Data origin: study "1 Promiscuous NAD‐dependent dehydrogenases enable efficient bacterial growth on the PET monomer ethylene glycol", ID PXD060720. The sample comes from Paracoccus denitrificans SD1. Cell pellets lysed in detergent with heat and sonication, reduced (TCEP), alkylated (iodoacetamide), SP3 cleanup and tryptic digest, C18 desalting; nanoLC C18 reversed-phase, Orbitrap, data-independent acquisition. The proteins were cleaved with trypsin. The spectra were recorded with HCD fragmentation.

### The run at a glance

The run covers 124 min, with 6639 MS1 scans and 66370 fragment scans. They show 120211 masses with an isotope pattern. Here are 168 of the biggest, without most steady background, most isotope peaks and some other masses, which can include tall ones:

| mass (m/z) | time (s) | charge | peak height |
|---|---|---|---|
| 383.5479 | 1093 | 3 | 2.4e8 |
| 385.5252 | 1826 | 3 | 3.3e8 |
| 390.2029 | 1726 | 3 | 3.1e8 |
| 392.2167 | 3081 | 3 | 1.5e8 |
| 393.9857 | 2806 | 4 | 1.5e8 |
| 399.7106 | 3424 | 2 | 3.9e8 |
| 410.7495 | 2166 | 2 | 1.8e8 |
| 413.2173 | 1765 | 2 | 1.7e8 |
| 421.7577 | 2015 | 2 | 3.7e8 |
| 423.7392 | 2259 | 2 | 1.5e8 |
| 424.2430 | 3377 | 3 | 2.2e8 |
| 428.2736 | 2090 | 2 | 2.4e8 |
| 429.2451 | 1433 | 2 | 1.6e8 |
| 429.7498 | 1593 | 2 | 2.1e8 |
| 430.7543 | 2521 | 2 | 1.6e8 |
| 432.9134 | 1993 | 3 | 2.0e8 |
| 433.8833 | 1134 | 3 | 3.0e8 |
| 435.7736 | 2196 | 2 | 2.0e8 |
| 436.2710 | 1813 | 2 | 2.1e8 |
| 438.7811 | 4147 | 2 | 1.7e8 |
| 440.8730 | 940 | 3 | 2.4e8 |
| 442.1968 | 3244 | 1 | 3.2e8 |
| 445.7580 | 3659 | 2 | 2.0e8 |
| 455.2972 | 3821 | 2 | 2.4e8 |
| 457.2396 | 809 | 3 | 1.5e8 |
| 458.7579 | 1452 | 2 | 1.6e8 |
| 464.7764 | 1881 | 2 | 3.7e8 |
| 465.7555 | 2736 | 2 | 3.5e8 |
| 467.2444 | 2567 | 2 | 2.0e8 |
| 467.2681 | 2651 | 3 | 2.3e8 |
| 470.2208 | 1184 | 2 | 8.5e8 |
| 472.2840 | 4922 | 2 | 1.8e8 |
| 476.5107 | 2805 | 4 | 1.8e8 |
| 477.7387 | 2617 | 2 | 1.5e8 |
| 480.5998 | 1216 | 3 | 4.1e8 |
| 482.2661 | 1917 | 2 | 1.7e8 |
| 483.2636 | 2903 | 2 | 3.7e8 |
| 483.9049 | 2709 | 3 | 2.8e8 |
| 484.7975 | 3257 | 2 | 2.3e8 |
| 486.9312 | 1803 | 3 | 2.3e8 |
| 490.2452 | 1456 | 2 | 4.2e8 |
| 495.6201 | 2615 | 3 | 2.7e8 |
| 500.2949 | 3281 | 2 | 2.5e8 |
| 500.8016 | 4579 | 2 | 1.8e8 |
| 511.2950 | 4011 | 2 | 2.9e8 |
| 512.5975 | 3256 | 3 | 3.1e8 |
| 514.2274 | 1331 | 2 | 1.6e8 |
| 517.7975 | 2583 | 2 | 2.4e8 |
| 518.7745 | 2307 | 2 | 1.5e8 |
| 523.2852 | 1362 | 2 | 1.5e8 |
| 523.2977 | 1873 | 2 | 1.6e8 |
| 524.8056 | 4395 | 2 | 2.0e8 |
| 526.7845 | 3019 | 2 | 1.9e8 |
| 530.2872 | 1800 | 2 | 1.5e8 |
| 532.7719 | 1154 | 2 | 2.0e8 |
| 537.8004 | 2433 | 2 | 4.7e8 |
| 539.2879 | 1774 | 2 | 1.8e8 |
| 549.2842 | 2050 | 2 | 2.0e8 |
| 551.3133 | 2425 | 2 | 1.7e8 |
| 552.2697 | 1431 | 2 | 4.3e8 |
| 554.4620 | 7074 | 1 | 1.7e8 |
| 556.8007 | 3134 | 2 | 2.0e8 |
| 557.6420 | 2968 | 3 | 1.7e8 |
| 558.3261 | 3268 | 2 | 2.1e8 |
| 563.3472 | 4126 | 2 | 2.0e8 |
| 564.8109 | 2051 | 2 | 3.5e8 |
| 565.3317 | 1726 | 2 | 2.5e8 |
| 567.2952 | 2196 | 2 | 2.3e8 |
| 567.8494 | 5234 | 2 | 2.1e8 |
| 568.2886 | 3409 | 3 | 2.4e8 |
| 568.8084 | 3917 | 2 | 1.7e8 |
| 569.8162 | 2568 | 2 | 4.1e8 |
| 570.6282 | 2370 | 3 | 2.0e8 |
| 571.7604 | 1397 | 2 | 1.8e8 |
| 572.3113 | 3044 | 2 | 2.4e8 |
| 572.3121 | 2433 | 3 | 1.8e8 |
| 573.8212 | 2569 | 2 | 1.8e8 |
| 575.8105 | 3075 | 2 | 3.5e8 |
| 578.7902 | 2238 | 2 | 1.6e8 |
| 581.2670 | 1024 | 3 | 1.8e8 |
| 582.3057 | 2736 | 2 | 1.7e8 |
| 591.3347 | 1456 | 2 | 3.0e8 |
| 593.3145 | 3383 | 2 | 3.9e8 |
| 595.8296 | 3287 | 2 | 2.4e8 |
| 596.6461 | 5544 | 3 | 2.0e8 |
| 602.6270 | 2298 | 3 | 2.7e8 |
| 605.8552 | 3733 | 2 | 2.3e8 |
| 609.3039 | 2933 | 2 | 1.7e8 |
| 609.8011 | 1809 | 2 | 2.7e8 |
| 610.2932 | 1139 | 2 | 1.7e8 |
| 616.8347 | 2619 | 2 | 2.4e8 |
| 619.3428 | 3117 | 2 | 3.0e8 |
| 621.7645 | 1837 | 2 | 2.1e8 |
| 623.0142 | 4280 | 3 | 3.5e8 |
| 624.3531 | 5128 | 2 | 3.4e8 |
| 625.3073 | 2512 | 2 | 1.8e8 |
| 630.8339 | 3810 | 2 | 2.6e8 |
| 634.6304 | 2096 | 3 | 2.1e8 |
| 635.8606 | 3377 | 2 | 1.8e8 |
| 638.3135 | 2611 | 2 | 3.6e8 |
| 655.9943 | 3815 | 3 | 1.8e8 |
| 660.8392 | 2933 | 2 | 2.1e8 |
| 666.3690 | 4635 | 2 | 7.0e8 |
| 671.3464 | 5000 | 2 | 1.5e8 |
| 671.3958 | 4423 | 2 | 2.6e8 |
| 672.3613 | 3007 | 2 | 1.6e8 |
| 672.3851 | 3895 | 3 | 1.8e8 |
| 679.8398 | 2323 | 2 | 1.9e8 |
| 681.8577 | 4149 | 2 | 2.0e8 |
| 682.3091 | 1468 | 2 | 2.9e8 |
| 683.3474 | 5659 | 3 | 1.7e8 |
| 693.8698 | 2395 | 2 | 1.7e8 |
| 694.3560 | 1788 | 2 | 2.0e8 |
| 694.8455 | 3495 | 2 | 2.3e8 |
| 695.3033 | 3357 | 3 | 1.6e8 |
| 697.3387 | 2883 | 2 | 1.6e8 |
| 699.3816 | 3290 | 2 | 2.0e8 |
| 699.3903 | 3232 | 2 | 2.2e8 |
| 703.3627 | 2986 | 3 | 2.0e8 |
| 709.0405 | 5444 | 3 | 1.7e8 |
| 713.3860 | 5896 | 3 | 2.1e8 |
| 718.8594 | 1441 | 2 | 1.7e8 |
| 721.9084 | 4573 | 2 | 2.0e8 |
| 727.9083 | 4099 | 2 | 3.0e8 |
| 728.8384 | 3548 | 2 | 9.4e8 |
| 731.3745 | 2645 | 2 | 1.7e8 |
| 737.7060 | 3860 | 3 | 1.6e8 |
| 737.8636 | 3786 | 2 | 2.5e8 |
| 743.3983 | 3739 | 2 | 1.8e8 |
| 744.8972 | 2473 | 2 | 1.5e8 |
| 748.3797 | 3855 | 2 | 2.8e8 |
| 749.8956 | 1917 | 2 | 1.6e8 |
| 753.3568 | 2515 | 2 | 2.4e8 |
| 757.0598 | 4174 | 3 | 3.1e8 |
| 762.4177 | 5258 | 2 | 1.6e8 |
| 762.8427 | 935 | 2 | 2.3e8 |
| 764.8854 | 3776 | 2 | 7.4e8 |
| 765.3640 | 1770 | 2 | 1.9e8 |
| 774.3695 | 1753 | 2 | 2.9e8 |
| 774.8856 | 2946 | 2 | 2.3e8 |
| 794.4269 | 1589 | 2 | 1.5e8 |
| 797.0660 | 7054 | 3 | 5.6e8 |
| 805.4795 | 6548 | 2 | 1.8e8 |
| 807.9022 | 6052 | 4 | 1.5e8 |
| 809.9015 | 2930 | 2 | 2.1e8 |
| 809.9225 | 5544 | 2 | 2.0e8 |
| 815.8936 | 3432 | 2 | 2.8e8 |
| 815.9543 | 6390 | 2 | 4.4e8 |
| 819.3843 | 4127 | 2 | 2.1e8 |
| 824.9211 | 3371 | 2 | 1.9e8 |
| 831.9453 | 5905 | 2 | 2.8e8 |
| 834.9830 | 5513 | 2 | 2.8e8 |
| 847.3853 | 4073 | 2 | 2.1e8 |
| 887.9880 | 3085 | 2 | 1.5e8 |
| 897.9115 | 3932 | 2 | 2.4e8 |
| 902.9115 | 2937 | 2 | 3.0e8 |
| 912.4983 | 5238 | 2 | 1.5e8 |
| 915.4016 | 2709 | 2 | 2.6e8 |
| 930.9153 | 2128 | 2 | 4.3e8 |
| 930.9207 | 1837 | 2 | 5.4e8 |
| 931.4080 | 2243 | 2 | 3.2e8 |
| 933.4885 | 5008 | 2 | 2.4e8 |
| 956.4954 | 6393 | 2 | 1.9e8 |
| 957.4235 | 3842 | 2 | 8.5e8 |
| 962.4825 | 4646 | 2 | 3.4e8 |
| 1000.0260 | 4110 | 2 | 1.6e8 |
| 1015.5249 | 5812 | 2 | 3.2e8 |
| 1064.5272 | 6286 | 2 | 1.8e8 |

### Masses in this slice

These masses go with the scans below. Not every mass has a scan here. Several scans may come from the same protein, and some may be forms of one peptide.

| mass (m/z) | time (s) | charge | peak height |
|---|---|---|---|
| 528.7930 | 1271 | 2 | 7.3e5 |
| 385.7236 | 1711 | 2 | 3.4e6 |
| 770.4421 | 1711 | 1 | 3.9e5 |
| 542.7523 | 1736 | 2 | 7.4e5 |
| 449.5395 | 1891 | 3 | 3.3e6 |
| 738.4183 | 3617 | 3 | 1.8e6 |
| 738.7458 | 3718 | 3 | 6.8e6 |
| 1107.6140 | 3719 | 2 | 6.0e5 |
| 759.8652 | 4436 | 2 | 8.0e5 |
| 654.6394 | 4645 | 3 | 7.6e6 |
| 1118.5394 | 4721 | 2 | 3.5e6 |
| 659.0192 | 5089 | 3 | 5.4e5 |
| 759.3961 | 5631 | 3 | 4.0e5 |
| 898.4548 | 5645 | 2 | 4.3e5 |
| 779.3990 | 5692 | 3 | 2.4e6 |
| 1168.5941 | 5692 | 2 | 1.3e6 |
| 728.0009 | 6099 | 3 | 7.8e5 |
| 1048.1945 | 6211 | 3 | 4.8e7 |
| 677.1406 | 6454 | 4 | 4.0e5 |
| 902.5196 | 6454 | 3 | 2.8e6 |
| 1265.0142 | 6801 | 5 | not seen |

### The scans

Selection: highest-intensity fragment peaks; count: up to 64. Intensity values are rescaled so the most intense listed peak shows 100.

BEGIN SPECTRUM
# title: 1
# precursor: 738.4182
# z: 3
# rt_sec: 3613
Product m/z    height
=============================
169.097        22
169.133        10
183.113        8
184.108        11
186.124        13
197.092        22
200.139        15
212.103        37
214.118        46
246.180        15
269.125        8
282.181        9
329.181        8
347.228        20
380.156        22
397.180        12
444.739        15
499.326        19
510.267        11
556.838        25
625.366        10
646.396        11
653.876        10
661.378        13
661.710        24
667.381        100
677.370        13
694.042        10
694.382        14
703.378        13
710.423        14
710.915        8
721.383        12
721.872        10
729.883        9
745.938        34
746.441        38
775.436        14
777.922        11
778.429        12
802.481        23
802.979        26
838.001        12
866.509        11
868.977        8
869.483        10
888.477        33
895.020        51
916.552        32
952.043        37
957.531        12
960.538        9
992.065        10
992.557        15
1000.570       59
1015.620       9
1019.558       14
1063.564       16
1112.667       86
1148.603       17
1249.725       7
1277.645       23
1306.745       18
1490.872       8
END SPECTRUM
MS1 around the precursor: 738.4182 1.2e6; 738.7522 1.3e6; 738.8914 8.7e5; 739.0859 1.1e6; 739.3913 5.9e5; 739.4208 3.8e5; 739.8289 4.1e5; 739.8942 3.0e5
Peak annotations: {"y2 +VK": 246.180, "y3 +T": 347.228, "y10": 916.552, "y11 +V": 1015.620, "y12 +P": 1112.667, "y12++": 556.838, "y13 +H": 1249.725, "y13++": 625.366, "y14 +G": 1306.745, "y14++": 653.876, "y15++ +L": 710.423, "y16 +A": 1490.872, "y16++": 745.938, "y17++ +I": 802.481, "y18++ +A": 838.001, "y19++ +G": 866.509, "y20++ +G": 895.020, "y21++ +N": 952.043, "y22++ +P": 1000.570, "y22+++": 667.381, "b2 +VN": 214.118, "b2-NH3": 197.092, "a2": 186.124, "int(NP-CO)": 184.108, "int(NP)": 212.103, "int(PNG)": 269.125, "int(PNGGA)": 397.180, "int(PNGGAI)": 510.267, "y16++ iso1": 746.441, "y17++ iso1": 802.979}
Leading candidate: VNPNGGAIALGHPVGATGALVTVK
Conf.: very strong
Another precursor seems to contribute: AKEEMLEFPGVVK, 2+, precursor 738.89. Ions: b2 200.139, b3 329.181, y5 499.326, y6 646.396, y7 775.436, y9 1019.558, y10 1148.603, y11 1277.645

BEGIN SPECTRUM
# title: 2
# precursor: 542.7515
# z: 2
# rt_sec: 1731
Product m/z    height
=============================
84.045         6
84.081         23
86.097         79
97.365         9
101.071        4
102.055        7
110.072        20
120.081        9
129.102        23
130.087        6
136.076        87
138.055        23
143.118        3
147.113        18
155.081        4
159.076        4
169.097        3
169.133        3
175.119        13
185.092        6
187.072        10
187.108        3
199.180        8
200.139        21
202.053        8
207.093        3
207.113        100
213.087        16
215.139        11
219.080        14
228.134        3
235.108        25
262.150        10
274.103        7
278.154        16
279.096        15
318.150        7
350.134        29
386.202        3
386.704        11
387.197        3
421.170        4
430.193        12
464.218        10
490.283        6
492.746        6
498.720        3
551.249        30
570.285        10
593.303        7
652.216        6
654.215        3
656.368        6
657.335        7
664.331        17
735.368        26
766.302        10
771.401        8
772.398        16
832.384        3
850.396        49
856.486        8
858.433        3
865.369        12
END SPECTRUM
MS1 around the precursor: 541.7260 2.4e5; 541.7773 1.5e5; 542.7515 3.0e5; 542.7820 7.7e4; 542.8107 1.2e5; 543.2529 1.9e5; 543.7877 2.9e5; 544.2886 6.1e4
Peak annotations: {"y1 +K": 147.113, "y2 +M": 278.154, "y4 +GE": 464.218, "y5 +S": 551.249, "y6 +I": 664.331, "y7 +A": 735.368, "y8 +D": 850.396, "b2 +AY": 235.108, "b3 +D": 350.134, "b4 +A": 421.170, "y1-H2O": 129.102, "y1-NH3": 130.087, "y8-H2O": 832.384, "y9-NH3++": 498.720, "a2": 207.113, "int(DA-CO)": 159.076, "int(DA)": 187.072, "int(SGE)": 274.103, "int(YD)": 279.096, "imm E-H2O": 84.045, "imm K-NH3": 84.081, "imm L/I": 86.097, "imm E": 102.055, "imm Y": 136.076}
Leading candidate: AYDAISGEMK
Conf.: very strong

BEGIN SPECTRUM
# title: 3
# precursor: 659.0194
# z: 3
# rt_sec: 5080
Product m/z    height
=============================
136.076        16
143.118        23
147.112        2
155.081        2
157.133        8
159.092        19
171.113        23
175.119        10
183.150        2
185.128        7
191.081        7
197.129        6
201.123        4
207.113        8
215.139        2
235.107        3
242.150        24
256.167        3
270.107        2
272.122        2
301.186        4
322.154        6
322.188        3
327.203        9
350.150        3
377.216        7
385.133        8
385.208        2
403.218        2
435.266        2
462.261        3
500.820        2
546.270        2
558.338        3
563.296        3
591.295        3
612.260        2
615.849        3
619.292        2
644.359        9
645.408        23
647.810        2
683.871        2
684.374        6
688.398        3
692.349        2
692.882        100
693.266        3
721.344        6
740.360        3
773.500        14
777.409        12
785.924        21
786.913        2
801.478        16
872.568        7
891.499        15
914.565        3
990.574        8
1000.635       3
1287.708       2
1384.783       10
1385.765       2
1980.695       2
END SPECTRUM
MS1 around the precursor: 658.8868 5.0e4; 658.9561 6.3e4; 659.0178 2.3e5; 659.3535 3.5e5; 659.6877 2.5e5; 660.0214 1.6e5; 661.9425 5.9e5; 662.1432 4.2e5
Peak annotations: {"y1 +R": 175.119, "y2 +F": 322.188, "y3 +I": 435.266, "y5 +PL": 645.408, "y6 +K": 773.500, "y7 +V": 872.568, "y8 +Q": 1000.635, "y8++": 500.820, "y9++ +D": 558.338, "y10++ +D": 615.849, "y11 +G": 1287.708, "y11++": 644.359, "y12 +P": 1384.783, "y12++": 692.882, "y13++ +W": 785.924, "b2 +GL": 171.113, "b3 +A": 242.150, "b5 +YW": 591.295, "y12-H2O++": 683.871, "y12-NH3++": 684.374, "y13-NH3++": 777.409, "a2": 143.118, "a5": 563.296, "int(PG)": 155.081, "int(LA-CO)": 157.133, "int(LA)": 185.128, "int(AY-CO)": 207.113, "int(AY)": 235.107, "int(PGD)": 270.107, "int(YW-CO)": 322.154, "int(YW)": 350.150, "int(PGDD)": 385.133, "int(PGDDQV)": 612.260, "imm Y": 136.076, "imm W": 159.092}
Leading candidate: GLAYWPGDDQVKPLIFR
Conf.: very strong

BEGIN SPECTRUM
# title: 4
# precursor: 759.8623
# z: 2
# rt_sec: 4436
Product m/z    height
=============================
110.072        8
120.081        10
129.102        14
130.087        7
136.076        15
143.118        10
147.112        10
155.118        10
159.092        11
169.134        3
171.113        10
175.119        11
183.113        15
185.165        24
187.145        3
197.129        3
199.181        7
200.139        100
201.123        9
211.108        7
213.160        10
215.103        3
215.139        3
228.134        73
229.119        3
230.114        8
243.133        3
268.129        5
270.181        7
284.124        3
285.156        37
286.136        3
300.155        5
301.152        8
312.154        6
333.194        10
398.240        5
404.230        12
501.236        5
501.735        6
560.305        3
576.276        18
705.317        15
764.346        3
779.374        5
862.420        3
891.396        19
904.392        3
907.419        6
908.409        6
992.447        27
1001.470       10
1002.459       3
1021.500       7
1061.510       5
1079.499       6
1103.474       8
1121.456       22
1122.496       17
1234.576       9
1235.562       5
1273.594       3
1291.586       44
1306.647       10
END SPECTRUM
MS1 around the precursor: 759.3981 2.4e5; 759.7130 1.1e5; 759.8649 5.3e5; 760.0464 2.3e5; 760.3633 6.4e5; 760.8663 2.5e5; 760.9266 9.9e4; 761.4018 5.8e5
Peak annotations: {"y1 +K": 147.112, "y2 +W": 333.194, "y3 +A": 404.230, "y5 +GD": 576.276, "y6 +E": 705.317, "y7 +W": 891.396, "y8 +T": 992.447, "y10 +LE": 1234.576, "y11 +G": 1291.586, "b2 +NL": 228.134, "b3 +G": 285.156, "b4 +L": 398.240, "y1-H2O": 129.102, "y1-NH3": 130.087, "y9-H2O": 1103.474, "y11-H2O": 1273.594, "b2-NH3": 211.108, "b3-NH3": 268.129, "a2": 200.139, "int(LG-CO)": 143.118, "int(LG)": 171.113, "int(LE-CO)": 215.139, "int(LE)": 243.133, "int(GLE)": 300.155, "imm W": 159.092}
Leading candidate: NLGLETWEGDAWK
Conf.: very strong

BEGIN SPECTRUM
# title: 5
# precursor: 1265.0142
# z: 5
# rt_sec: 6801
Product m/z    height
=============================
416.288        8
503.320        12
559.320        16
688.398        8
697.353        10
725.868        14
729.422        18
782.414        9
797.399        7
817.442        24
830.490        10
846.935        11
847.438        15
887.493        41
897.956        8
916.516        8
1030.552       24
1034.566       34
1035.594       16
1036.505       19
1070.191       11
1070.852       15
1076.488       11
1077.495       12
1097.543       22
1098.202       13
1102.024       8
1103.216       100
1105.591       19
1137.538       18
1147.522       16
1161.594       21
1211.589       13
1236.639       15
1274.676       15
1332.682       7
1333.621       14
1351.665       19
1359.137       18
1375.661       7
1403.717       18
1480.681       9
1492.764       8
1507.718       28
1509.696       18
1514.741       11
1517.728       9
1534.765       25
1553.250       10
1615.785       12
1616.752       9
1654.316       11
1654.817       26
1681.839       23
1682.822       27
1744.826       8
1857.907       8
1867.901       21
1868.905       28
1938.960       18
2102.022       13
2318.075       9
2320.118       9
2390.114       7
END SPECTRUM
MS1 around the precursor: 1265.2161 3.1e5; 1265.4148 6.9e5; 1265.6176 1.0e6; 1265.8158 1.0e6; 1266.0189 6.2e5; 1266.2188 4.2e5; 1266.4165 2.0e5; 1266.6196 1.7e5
Peak annotations: no assignments
Leading candidate: not identified

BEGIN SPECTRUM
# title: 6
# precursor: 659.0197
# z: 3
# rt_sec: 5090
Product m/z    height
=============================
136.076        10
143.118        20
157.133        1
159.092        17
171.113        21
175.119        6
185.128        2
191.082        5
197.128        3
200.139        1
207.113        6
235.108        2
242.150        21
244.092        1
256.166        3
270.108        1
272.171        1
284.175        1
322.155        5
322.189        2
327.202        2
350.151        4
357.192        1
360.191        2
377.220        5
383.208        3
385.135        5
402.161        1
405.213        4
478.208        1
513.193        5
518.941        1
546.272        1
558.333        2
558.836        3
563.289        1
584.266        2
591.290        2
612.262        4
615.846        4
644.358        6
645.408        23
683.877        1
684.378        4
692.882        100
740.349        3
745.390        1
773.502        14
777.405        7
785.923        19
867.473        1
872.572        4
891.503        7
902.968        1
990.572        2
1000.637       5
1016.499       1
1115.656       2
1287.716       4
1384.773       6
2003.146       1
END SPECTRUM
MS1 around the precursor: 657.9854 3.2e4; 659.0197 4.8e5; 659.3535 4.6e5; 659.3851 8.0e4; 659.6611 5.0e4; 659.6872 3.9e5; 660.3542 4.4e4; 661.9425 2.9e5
Same precursor as scan 3 and at about the same time. Recurring here: scan 3's y8, y9++, y10++, y11, y11++, y12, y12++ and y13++.
Peak annotations: {"y1 +R": 175.119, "y2 +F": 322.189, "y5 +PLI": 645.408, "y6 +K": 773.502, "y7 +V": 872.572, "y8 +Q": 1000.637, "y9 +D": 1115.656, "y9++": 558.333, "y10++ +D": 615.846, "y11 +G": 1287.716, "y11++": 644.358, "y12 +P": 1384.773, "y12++": 692.882, "y13++ +W": 785.923, "y15++ +AY": 902.968, "b2 +GL": 171.113, "b3 +A": 242.150, "b4 +Y": 405.213, "b5 +W": 591.290, "y12-H2O++": 683.877, "y12-NH3++": 684.378, "y13-NH3++": 777.405, "a2": 143.118, "a4": 377.220, "int(LA-CO)": 157.133, "int(LA)": 185.128, "int(AY-CO)": 207.113, "int(AY)": 235.108, "int(DQ)": 244.092, "int(PGD)": 270.108, "int(YW-CO)": 322.155, "int(YW)": 350.151, "int(PGDD)": 385.135, "int(PGDDQ)": 513.193, "int(PGDDQV)": 612.262, "imm Y": 136.076, "imm W": 159.092}
Leading candidate: GLAYWPGDDQVKPLIFR
Conf.: very strong

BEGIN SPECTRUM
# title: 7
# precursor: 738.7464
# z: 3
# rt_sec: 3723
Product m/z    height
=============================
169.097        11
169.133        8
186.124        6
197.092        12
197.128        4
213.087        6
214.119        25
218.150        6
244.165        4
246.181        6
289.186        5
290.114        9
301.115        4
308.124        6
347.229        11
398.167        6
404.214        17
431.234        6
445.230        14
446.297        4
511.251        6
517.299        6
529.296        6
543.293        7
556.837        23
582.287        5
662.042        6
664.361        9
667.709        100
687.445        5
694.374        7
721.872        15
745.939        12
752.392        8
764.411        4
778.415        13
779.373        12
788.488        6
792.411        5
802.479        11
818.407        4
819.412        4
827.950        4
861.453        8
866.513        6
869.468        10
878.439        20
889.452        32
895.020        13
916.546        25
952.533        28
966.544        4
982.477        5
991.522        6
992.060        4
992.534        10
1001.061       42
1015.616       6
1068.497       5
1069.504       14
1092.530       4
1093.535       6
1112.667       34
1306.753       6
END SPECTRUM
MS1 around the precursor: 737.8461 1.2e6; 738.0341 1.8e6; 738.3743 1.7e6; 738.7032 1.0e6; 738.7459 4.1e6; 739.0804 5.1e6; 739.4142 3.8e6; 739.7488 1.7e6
Against scan 1, this peptide measures about 0.98 Da heavier. Shared peaks include scan 1's y11, y12, y12++, y14, y16++, y17++, y19++ and y20++. Moved by the same mass, divided by the ion's charge: scan 1's y21++ to 952.533, y22++ to 1001.061, y22+++ to 667.709.
Peak annotations: {"y2 +VK": 246.181, "y3 +T": 347.229, "y4 +V": 446.297, "y7 +GAL": 687.445, "y8 +T": 788.488, "y10 +GA": 916.546, "y11 +V": 1015.616, "y12 +P": 1112.667, "y12++": 556.837, "y14 +GH": 1306.753, "y16++ +AL": 745.939, "y17++ +I": 802.479, "y19++ +GA": 866.513, "y20++ +G": 895.020, "y21++ +N[Deamidated]": 952.533, "y22++ +P": 1001.061, "y22+++": 667.709, "b2 +VN": 214.119, "y22-H2O++": 992.060, "b2-NH3": 197.092, "a2": 186.124, "int(PV-CO)": 169.133, "int(PV)": 197.128, "int(PN[Deamidated])": 213.087, "int(N[Deamidated]GGA)": 301.115, "int(PN[Deamidated]GGA)": 398.167, "int(PN[Deamidated]GGAI)": 511.251}
Leading candidate: VNPN[Deamidated]GGAIALGHPVGATGALVTVK
Conf.: strong

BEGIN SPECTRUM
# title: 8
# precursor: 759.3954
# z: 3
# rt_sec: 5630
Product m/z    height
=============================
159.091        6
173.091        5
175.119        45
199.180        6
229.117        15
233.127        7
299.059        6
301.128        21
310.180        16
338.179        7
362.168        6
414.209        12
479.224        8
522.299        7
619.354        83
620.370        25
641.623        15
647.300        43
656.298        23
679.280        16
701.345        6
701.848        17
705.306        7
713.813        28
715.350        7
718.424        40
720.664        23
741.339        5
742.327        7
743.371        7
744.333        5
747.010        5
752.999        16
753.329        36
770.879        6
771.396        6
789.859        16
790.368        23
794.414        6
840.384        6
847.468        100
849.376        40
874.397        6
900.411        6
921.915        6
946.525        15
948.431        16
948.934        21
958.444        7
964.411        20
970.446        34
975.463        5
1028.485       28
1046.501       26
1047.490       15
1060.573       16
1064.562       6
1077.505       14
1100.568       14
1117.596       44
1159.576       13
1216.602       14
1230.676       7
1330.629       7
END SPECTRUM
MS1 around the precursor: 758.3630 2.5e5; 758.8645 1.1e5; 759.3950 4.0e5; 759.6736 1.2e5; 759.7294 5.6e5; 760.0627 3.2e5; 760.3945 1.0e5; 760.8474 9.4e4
Peak annotations: {"y1 +R": 175.119, "y2 +Y": 338.179, "y4 +AI": 522.299, "y5 +P": 619.354, "y5++": 310.180, "y6 +V": 718.424, "y7 +E": 847.468, "y8 +V": 946.525, "y9 +N": 1060.573, "y10 +G": 1117.596, "y11 +L": 1230.676, "b2 +YH": 301.128, "b3 +L": 414.209, "b6 +LSE": 743.371, "b7 +M": 874.397, "b8 +T": 975.463, "b9 +A": 1046.501, "b10 +L": 1159.576, "b11 +G": 1216.602, "b12 +N": 1330.629, "b13++ +V": 715.350, "y10-NH3": 1100.568, "b8-H2O++": 479.224, "b9-H2O": 1028.485, "b14-H2O++": 770.879, "int(TA)": 173.091, "int(VE)": 229.117}
Leading candidate: YHLLSEMTALGNVEVPAIYR
Conf.: very strong

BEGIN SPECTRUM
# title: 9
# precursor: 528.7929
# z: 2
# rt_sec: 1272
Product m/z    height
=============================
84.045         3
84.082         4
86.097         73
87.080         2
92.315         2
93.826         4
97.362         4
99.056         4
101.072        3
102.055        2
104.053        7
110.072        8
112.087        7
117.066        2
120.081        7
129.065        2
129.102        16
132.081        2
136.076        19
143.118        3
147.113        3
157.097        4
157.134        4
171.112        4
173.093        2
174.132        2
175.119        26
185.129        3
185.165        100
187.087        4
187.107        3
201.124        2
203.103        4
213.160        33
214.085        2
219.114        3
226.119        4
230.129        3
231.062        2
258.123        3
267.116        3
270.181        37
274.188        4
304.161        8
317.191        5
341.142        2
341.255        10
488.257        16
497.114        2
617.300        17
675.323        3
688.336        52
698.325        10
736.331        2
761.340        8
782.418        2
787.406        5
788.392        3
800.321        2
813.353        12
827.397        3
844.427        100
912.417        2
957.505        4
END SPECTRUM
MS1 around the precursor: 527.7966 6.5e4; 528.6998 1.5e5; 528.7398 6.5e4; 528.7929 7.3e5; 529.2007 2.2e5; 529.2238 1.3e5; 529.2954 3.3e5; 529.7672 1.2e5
Peak annotations: {"y1 +R": 175.119, "y4 +AQN": 488.257, "y5 +E": 617.300, "y6 +A": 688.336, "y7 +V": 787.406, "y8 +G": 844.427, "y9 +I": 957.505, "b2 +VI": 213.160, "b3 +G": 270.181, "y8-NH3": 827.397, "a2": 185.165, "int(GV-CO)": 129.102, "int(IG-CO)": 143.118, "int(GV)": 157.097, "int(IG)": 171.112, "imm E-H2O": 84.045, "imm L/I": 86.097, "imm Q": 101.072, "imm E": 102.055, "imm R-NH3": 112.087}
Leading candidate: VIGVAEAQNR
Conf.: very strong

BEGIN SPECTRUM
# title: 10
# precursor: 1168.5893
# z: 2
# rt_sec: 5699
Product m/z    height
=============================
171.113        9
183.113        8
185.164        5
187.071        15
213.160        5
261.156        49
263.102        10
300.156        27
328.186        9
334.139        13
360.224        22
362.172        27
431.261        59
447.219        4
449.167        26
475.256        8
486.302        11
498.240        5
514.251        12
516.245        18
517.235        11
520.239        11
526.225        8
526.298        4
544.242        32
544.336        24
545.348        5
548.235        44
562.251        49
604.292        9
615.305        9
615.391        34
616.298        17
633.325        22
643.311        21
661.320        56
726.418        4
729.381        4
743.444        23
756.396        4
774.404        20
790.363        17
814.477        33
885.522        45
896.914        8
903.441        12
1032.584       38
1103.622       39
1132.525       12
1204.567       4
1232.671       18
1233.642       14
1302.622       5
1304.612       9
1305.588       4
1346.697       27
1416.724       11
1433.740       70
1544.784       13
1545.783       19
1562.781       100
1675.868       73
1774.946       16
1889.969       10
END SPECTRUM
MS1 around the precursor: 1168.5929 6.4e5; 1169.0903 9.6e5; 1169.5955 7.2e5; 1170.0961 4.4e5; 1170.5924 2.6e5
Peak annotations: {"y2 +NK": 261.156, "y3 +V": 360.224, "y4 +A": 431.261, "y7 +QAL": 743.444, "y8 +A": 814.477, "y9 +A": 885.522, "y10 +F": 1032.584, "y11 +A": 1103.622, "y12 +E": 1232.671, "y13 +N": 1346.697, "y14 +S": 1433.740, "y15 +E": 1562.781, "y16 +I": 1675.868, "y17 +V": 1774.946, "y18 +D": 1889.969, "b2 +IG": 171.113, "b3 +E": 300.156, "b4 +F": 447.219, "b5 +D": 562.251, "b6 +V": 661.320, "b7 +I": 774.404, "b8 +E": 903.441, "b12": 1304.612, "y7-NH3": 726.418, "y14-NH3": 1416.724, "y15-H2O": 1544.784, "b5-H2O": 544.242, "b6-H2O": 643.311, "b7-H2O": 756.396, "a6": 633.325, "int(VI-CO)": 185.164, "int(GE)": 187.071, "int(VI)": 213.160, "int(FD)": 263.102, "int(DVI)": 328.186, "int(GEF)": 334.139, "int(FDV)": 362.172, "int(GEFD)": 449.167, "int(FDVI)": 475.256, "y15-H2O iso1": 1545.783}
Leading candidate: IGEFDVIESNEAFAAQALAVNK
Conf.: very strong

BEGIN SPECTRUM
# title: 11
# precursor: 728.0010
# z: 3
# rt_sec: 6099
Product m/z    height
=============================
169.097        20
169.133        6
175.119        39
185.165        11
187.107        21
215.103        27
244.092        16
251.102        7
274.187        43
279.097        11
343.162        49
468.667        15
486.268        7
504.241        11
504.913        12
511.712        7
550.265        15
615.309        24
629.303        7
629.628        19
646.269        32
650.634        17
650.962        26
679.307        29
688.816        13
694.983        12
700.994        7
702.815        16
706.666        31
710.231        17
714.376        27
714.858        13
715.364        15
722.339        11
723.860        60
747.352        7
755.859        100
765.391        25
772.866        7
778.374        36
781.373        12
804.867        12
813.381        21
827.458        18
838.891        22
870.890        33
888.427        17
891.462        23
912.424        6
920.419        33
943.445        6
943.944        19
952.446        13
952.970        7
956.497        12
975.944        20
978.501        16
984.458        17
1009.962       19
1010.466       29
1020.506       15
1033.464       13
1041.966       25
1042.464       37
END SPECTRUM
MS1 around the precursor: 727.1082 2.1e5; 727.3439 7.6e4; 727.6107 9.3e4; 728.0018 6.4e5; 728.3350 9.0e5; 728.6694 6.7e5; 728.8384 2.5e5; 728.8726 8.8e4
Peak annotations: no assignments
Leading candidate: none found

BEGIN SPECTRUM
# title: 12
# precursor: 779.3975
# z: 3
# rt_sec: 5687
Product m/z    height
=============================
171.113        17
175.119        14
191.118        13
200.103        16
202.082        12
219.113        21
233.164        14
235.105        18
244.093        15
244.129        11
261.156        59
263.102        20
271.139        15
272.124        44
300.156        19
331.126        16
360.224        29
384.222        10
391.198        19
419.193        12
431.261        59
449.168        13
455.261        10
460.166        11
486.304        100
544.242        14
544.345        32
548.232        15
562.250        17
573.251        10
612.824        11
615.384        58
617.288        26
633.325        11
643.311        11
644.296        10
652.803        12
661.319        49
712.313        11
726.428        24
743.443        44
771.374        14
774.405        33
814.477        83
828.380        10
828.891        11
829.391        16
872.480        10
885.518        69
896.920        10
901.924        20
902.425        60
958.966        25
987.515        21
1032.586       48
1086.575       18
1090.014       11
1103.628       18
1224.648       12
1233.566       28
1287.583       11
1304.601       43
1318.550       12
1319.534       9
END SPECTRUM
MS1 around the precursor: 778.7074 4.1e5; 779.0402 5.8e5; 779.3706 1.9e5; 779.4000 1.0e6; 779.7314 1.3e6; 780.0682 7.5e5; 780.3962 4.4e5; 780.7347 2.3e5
The same neutral mass as scan 10, in a different charge state and at about the same time. Recurring here: scan 10's y2, y3, y4, y7, y8, y9, y10 and y11.
Peak annotations: {"y2 +NK": 261.156, "y3 +V": 360.224, "y4 +A": 431.261, "y5 +L": 544.345, "y6 +A": 615.384, "y7 +Q": 743.443, "y8 +A": 814.477, "y9 +A": 885.518, "y10 +F": 1032.586, "y11 +A": 1103.628, "b2 +IG": 171.113, "b3 +E": 300.156, "b5 +FD": 562.250, "b6 +V": 661.319, "b7 +I": 774.405, "b11": 1233.566, "b12 +A": 1304.601, "y2-NH3": 244.129, "b5-H2O": 544.242, "b6-H2O": 643.311, "b12-NH3": 1287.583, "a6": 633.325, "int(AF-CO)": 191.118, "int(AQ)": 200.103, "int(SN)": 202.082, "int(AF)": 219.113, "int(NE)": 244.093, "int(FD)": 263.102, "int(AAQ)": 271.139, "int(ESN)": 331.126, "int(AQAL)": 384.222, "int(GEFD)": 449.168, "int(ESNE)": 460.166}
Leading candidate: IGEFDVIESNEAFAAQALAVNK
Conf.: very strong
Another precursor seems to contribute: GVDFIFDGEMHVDSALDPTIR, 3+, precursor 778.71. Ions: y1 175.119, b3 272.124, b4 419.193, y4 486.304, y8 872.480, y9 987.515, y10 1086.575

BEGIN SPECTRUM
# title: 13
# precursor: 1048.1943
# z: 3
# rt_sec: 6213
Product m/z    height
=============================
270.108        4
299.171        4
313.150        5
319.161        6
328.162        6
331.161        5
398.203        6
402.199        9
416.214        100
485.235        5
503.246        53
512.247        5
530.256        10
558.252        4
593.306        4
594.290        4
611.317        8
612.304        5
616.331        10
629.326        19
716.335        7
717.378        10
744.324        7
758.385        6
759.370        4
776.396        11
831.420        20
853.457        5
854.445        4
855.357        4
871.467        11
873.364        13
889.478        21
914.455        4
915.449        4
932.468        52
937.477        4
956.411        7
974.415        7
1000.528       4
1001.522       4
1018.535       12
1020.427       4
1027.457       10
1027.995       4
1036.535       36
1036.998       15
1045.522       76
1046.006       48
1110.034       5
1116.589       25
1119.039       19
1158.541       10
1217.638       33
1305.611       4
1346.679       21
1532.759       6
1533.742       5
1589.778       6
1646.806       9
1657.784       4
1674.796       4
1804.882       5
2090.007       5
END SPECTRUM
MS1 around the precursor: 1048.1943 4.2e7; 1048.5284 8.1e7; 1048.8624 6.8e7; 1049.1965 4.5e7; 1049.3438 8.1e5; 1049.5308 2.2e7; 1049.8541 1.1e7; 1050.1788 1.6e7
Peak annotations: no assignments
Leading candidate: unidentified

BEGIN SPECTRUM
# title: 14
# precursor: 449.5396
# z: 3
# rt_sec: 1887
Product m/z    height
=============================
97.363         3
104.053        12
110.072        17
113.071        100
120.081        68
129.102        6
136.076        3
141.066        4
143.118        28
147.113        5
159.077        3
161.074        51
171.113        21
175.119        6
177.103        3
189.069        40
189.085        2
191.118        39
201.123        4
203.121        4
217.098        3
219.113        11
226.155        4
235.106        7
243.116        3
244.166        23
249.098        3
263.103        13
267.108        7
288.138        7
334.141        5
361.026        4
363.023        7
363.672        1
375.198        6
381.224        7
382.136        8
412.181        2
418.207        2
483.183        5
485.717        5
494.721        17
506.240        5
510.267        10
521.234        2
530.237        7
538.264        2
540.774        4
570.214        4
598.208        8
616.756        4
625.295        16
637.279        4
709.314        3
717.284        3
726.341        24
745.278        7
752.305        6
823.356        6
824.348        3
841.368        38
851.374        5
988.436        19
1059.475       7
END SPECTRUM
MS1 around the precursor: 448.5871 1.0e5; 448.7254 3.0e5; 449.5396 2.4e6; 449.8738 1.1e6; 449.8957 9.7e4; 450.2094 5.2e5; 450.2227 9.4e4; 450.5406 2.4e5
Peak annotations: {"y1 +K": 147.113, "y2 +P": 244.166, "y3 +H": 381.224, "y3++": 191.118, "y4 +E": 510.267, "y5 +D": 625.295, "y6 +T": 726.341, "y6++": 363.672, "y7 +D": 841.368, "y8 +F": 988.436, "y8++": 494.721, "y9 +A": 1059.475, "y9++": 530.237, "b2 +GM": 189.069, "b3 +V": 288.138, "b5 +AF": 506.240, "y1-H2O": 129.102, "y2-H2O": 226.155, "y6-NH3": 709.314, "y7-H2O": 823.356, "y7-NH3": 824.348, "y7-H2O++": 412.181, "y8-H2O++": 485.717, "y9-H2O++": 521.234, "a2": 161.074, "int(VA-CO)": 143.118, "int(VA)": 171.113, "int(AF)": 219.113, "int(FD-CO)": 235.106, "int(EH-H2O)": 249.098, "int(FD)": 263.103, "int(EH)": 267.108, "int(AFD)": 334.141, "int(DEH)": 382.136, "int(TDEH)": 483.183, "imm M": 104.053, "imm H": 110.072, "imm F": 120.081}
Leading candidate: GMVAFDTDEHPK
Conf.: very strong

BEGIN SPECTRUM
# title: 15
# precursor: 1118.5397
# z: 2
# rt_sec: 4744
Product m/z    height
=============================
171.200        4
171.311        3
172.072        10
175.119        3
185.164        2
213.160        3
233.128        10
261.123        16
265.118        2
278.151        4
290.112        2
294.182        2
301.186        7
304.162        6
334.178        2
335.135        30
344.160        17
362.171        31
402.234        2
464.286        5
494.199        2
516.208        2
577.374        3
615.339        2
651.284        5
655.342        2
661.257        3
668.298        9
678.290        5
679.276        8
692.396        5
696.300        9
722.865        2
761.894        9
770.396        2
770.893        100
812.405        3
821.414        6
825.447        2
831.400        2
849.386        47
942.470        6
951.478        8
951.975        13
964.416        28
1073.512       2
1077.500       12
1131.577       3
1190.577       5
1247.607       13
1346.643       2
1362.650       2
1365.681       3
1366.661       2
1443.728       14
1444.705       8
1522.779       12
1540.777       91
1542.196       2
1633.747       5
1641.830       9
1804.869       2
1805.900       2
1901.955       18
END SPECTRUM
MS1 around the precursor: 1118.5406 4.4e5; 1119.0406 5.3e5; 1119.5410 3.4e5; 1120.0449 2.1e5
Peak annotations: no assignments
Leading candidate: unknown

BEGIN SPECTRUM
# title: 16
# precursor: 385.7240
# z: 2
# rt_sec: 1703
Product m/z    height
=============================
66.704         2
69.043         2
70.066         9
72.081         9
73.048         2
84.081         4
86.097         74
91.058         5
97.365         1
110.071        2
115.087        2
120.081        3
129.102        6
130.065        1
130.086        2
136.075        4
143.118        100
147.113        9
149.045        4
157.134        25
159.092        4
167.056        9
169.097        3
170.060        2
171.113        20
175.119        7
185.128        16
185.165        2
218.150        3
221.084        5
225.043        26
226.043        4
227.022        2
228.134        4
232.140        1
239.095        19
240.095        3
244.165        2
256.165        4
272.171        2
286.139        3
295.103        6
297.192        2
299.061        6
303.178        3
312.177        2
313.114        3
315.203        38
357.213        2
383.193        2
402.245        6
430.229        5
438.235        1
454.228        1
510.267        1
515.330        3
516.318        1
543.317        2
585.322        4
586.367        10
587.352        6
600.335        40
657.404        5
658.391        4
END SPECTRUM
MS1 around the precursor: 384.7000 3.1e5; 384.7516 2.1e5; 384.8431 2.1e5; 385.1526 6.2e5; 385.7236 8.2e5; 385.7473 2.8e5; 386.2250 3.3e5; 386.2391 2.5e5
Peak annotations: {"y1 +K": 147.113, "y2 +A": 218.150, "y3 +P": 315.203, "y4 +D": 430.229, "y5 +L": 543.317, "y6 +G": 600.335, "y7++ +L": 357.213, "b2 +GL": 171.113, "b3 +G": 228.134, "y1-H2O": 129.102, "y1-NH3": 130.086, "y3-H2O": 297.192, "b5-H2O": 438.235, "a2": 143.118, "int(PA)": 169.097, "int(GLD)": 286.139, "int(GLDP)": 383.193, "imm P": 70.066, "imm K-NH3": 84.081, "imm L/I": 86.097}
Leading candidate: GLGLDPAK
Conf.: very strong

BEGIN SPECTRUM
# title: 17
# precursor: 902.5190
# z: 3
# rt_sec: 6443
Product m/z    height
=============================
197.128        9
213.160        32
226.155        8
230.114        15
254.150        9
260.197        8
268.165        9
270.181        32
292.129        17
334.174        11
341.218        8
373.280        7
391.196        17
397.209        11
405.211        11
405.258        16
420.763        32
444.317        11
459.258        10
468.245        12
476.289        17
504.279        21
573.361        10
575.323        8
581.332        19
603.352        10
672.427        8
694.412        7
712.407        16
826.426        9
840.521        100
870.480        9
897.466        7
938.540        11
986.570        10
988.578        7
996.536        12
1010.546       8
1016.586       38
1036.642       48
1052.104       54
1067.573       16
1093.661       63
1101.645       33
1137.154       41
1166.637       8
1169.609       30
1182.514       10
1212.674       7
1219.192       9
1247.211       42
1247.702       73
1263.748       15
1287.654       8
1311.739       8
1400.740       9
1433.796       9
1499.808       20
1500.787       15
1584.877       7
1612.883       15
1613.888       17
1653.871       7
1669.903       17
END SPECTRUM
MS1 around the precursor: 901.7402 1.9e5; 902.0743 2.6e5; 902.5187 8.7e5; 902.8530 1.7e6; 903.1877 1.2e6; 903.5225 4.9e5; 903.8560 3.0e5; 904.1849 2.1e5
Peak annotations: {"y2 +LK": 260.197, "y3 +L": 373.280, "y4 +A": 444.317, "y5 +E": 573.361, "y6 +V": 672.427, "y8 +PA": 840.521, "y8++": 420.763, "y10 +PV": 1036.642, "y11 +G": 1093.661, "y18++": 938.540, "y20++ +GV": 1016.586, "y21++ +A": 1052.104, "y22++ +V": 1101.645, "y23++ +A": 1137.154, "y25++ +GY": 1247.211, "b2 +VL": 213.160, "b3 +G": 270.181, "b5 +YA": 504.279, "b6 +V": 603.352, "b10": 986.570, "b12 +PE": 1212.674, "b13 +V": 1311.739, "b15 +MG": 1499.808, "b16 +I": 1612.883, "b17 +G": 1669.903, "a5": 476.289, "int(PV)": 197.128, "int(GPV)": 254.150, "int(IGP)": 268.165, "int(GYA)": 292.129, "int(LGY)": 334.174, "int(GYAV)": 391.196, "int(PAVE)": 397.209, "int(LGYA)": 405.211, "int(PAVEA)": 468.245, "int(PAVEAL)": 581.332, "y25++ iso1": 1247.702, "b16 iso1": 1613.888}
Leading candidate: VLGYAVAGVRPEVMGIGPVPAVEALLK
Conf.: very strong

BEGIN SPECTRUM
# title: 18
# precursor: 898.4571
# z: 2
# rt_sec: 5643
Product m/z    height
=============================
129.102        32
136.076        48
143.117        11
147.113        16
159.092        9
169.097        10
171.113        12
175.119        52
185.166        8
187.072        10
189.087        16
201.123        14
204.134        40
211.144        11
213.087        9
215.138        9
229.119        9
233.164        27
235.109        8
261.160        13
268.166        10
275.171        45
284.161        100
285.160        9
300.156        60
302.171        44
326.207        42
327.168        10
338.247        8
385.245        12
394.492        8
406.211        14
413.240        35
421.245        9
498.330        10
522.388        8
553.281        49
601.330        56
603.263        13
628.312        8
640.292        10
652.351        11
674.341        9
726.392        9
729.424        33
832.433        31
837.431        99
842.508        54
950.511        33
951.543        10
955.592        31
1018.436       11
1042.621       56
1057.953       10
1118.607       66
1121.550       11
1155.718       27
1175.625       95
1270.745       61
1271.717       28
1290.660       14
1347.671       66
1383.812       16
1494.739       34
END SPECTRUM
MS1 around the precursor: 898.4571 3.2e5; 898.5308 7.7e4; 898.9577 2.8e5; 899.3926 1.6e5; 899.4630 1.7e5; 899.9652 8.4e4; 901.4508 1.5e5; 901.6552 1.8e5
Peak annotations: {"y1 +K": 147.113, "y2 +G": 204.134, "y3 +A": 275.171, "y4 +M": 406.211, "y5 +F": 553.281, "y6 +V": 652.351, "y8 +GQ": 837.431, "y9 +L": 950.511, "y11 +PA": 1118.607, "y12 +G": 1175.625, "y13 +D": 1290.660, "y14 +G": 1347.671, "y14++": 674.341, "y15 +F": 1494.739, "b2 +TS": 189.087, "b3 +L": 302.171, "y1-H2O": 129.102, "b3-H2O": 284.161, "int(LG-CO)": 143.117, "int(PA)": 169.097, "int(LG)": 171.113, "int(SL)": 201.123, "int(LF-CO)": 233.164, "int(LF)": 261.160}
Leading candidate: TSLFGDGPALGQVFMAGK
Conf.: very strong

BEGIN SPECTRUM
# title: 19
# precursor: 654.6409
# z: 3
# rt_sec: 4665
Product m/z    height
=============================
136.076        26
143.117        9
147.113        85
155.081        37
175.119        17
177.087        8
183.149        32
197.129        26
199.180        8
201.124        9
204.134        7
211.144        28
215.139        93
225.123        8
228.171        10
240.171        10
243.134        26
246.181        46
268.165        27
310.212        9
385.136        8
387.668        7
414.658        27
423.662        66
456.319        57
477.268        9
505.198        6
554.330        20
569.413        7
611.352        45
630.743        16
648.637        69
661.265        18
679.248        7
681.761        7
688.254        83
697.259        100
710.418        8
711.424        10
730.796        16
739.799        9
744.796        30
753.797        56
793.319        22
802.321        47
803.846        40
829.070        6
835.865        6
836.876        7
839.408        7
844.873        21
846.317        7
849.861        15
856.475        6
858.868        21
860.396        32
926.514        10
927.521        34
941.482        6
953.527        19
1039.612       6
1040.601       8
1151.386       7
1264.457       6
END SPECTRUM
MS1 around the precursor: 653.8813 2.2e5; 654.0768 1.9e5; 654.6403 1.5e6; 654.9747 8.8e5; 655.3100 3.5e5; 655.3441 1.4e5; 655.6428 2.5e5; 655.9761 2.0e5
Peak annotations: no assignments
Leading candidate: unidentified

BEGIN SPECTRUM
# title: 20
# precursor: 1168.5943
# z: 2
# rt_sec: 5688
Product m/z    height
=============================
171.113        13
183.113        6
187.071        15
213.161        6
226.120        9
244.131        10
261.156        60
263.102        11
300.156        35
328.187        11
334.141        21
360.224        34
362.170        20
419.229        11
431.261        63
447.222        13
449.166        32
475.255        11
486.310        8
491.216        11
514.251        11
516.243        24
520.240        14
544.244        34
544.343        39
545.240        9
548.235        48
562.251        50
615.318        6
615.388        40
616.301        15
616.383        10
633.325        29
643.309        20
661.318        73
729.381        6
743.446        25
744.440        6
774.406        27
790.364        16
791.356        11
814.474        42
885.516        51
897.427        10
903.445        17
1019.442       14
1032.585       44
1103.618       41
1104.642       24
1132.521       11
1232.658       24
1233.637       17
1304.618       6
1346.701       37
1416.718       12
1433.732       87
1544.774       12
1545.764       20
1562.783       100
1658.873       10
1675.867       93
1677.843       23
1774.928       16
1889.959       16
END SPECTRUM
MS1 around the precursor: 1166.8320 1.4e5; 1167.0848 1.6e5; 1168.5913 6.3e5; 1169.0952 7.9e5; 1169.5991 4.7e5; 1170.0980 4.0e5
The same neutral mass as scan 12, in a different charge state and at about the same time. Shared peaks include that scan's y4, y5, y6, y7, y8, y9, y10 and y11.
Peak annotations: {"y2 +NK": 261.156, "y3 +V": 360.224, "y4 +A": 431.261, "y5 +L": 544.343, "y6 +A": 615.388, "y7 +Q": 743.446, "y8 +A": 814.474, "y9 +A": 885.516, "y10 +F": 1032.585, "y11 +A": 1103.618, "y12 +E": 1232.658, "y13 +N": 1346.701, "y14 +S": 1433.732, "y15 +E": 1562.783, "y16 +I": 1675.867, "y17 +V": 1774.928, "y18 +D": 1889.959, "b2 +IG": 171.113, "b3 +E": 300.156, "b4 +F": 447.222, "b5 +D": 562.251, "b6 +V": 661.318, "b7 +I": 774.406, "b8 +E": 903.445, "y2-NH3": 244.131, "y14-NH3": 1416.718, "y15-H2O": 1544.774, "y15-NH3": 1545.764, "b5-H2O": 544.244, "b6-H2O": 643.309, "a4": 419.229, "a6": 633.325, "int(GE)": 187.071, "int(VI)": 213.161, "int(FD)": 263.102, "int(DVI)": 328.187, "int(GEF)": 334.141, "int(FDV)": 362.170, "int(GEFD)": 449.166, "int(FDVI)": 475.255, "int(EFDV)": 491.216}
Leading candidate: IGEFDVIESNEAFAAQALAVNK
Conf.: very strong

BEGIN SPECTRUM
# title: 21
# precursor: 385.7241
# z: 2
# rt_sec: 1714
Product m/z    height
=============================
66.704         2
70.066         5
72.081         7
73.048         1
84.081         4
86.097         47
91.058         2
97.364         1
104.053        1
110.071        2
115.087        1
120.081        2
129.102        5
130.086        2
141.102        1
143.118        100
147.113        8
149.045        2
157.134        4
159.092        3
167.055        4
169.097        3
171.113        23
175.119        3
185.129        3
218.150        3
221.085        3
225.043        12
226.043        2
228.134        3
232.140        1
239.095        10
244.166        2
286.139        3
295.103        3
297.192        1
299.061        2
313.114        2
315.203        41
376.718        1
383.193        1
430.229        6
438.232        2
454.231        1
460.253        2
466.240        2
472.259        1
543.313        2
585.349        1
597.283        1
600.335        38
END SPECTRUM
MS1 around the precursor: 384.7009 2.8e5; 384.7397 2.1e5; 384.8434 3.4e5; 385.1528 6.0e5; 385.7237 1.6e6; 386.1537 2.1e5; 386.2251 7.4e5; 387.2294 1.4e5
Same precursor as scan 16 and at about the same time. Shared peaks include that scan's b2, b3, y1, y2, y3, y4, y5 and y6.
Peak annotations: {"y1 +K": 147.113, "y2 +A": 218.150, "y3 +P": 315.203, "y4 +D": 430.229, "y5 +L": 543.313, "y6 +G": 600.335, "b2 +GL": 171.113, "b3 +G": 228.134, "y1-H2O": 129.102, "y1-NH3": 130.086, "y3-H2O": 297.192, "b5-H2O": 438.232, "a2": 143.118, "p-H2O++": 376.718, "int(PA-CO)": 141.102, "int(PA)": 169.097, "int(GLD)": 286.139, "int(GLDP)": 383.193, "imm P": 70.066, "imm K-NH3": 84.081, "imm L/I": 86.097}
Leading candidate: GLGLDPAK
Conf.: very strong

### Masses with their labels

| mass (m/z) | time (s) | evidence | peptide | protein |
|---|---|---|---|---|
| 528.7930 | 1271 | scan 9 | VIGVAEAQNR | macB1 |
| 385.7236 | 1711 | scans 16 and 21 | GLGLDPAK | Acetyl-CoA acetyltransferase (A1B5F6) |
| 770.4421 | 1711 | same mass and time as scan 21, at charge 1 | GLGLDPAK | Acetyl-CoA acetyltransferase (A1B5F6) |
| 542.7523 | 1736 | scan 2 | AYDAISGEMK | moxF |
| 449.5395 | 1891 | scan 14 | GMVAFDTDEHPK | Acetyl-CoA acetyltransferase (A1B5F6) |
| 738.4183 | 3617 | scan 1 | VNPNGGAIALGHPVGATGALVTVK | Acetyl-CoA acetyltransferase (A1B5F6) |
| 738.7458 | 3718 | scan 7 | VNPN[Deamidated]GGAIALGHPVGATGALVTVK | Acetyl-CoA acetyltransferase (A1B5F6) |
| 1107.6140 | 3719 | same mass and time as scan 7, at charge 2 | VNPN[Deamidated]GGAIALGHPVGATGALVTVK | Acetyl-CoA acetyltransferase (A1B5F6) |
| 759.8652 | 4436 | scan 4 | NLGLETWEGDAWK | moxF |
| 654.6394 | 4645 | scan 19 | no label | - |
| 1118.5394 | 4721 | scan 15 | no label | - |
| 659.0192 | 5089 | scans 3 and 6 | GLAYWPGDDQVKPLIFR | moxF |
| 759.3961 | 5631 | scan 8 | YHLLSEMTALGNVEVPAIYR | macB1 |
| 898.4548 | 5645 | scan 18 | TSLFGDGPALGQVFMAGK | macB1 |
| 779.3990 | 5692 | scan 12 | IGEFDVIESNEAFAAQALAVNK | Acetyl-CoA acetyltransferase (A1B5F6) |
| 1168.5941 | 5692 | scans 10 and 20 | IGEFDVIESNEAFAAQALAVNK | Acetyl-CoA acetyltransferase (A1B5F6) |
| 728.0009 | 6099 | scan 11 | no label | - |
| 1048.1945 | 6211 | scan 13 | no label | - |
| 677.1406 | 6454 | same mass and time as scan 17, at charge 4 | VLGYAVAGVRPEVMGIGPVPAVEALLK | Acetyl-CoA acetyltransferase (A1B5F6) |
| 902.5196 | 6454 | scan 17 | VLGYAVAGVRPEVMGIGPVPAVEALLK | Acetyl-CoA acetyltransferase (A1B5F6) |
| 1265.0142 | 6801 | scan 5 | no label | - |

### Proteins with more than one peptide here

- Scans 1, 7, 10, 12, 14, 16, 17, 20 and 21: 5 peptides of Acetyl-CoA acetyltransferase (Pden_2663, A1B5F6). These scans cover residues 211-222, 276-302 and 308-361 of its 393 residues.
- Scans 2, 3, 4 and 6: 3 peptides of Methanol dehydrogenase [cytochrome c] subunit 1 (moxF, P12293). These scans cover residues 142-158, 256-268 and 488-497 of its 631 residues.
- Scans 8, 9 and 18: 3 peptides of Macrolide export ATP-binding/permease protein MacB 1/2 (macB1, A1B677). These scans cover residues 99-118, 431-448 and 453-462 of its 668 residues.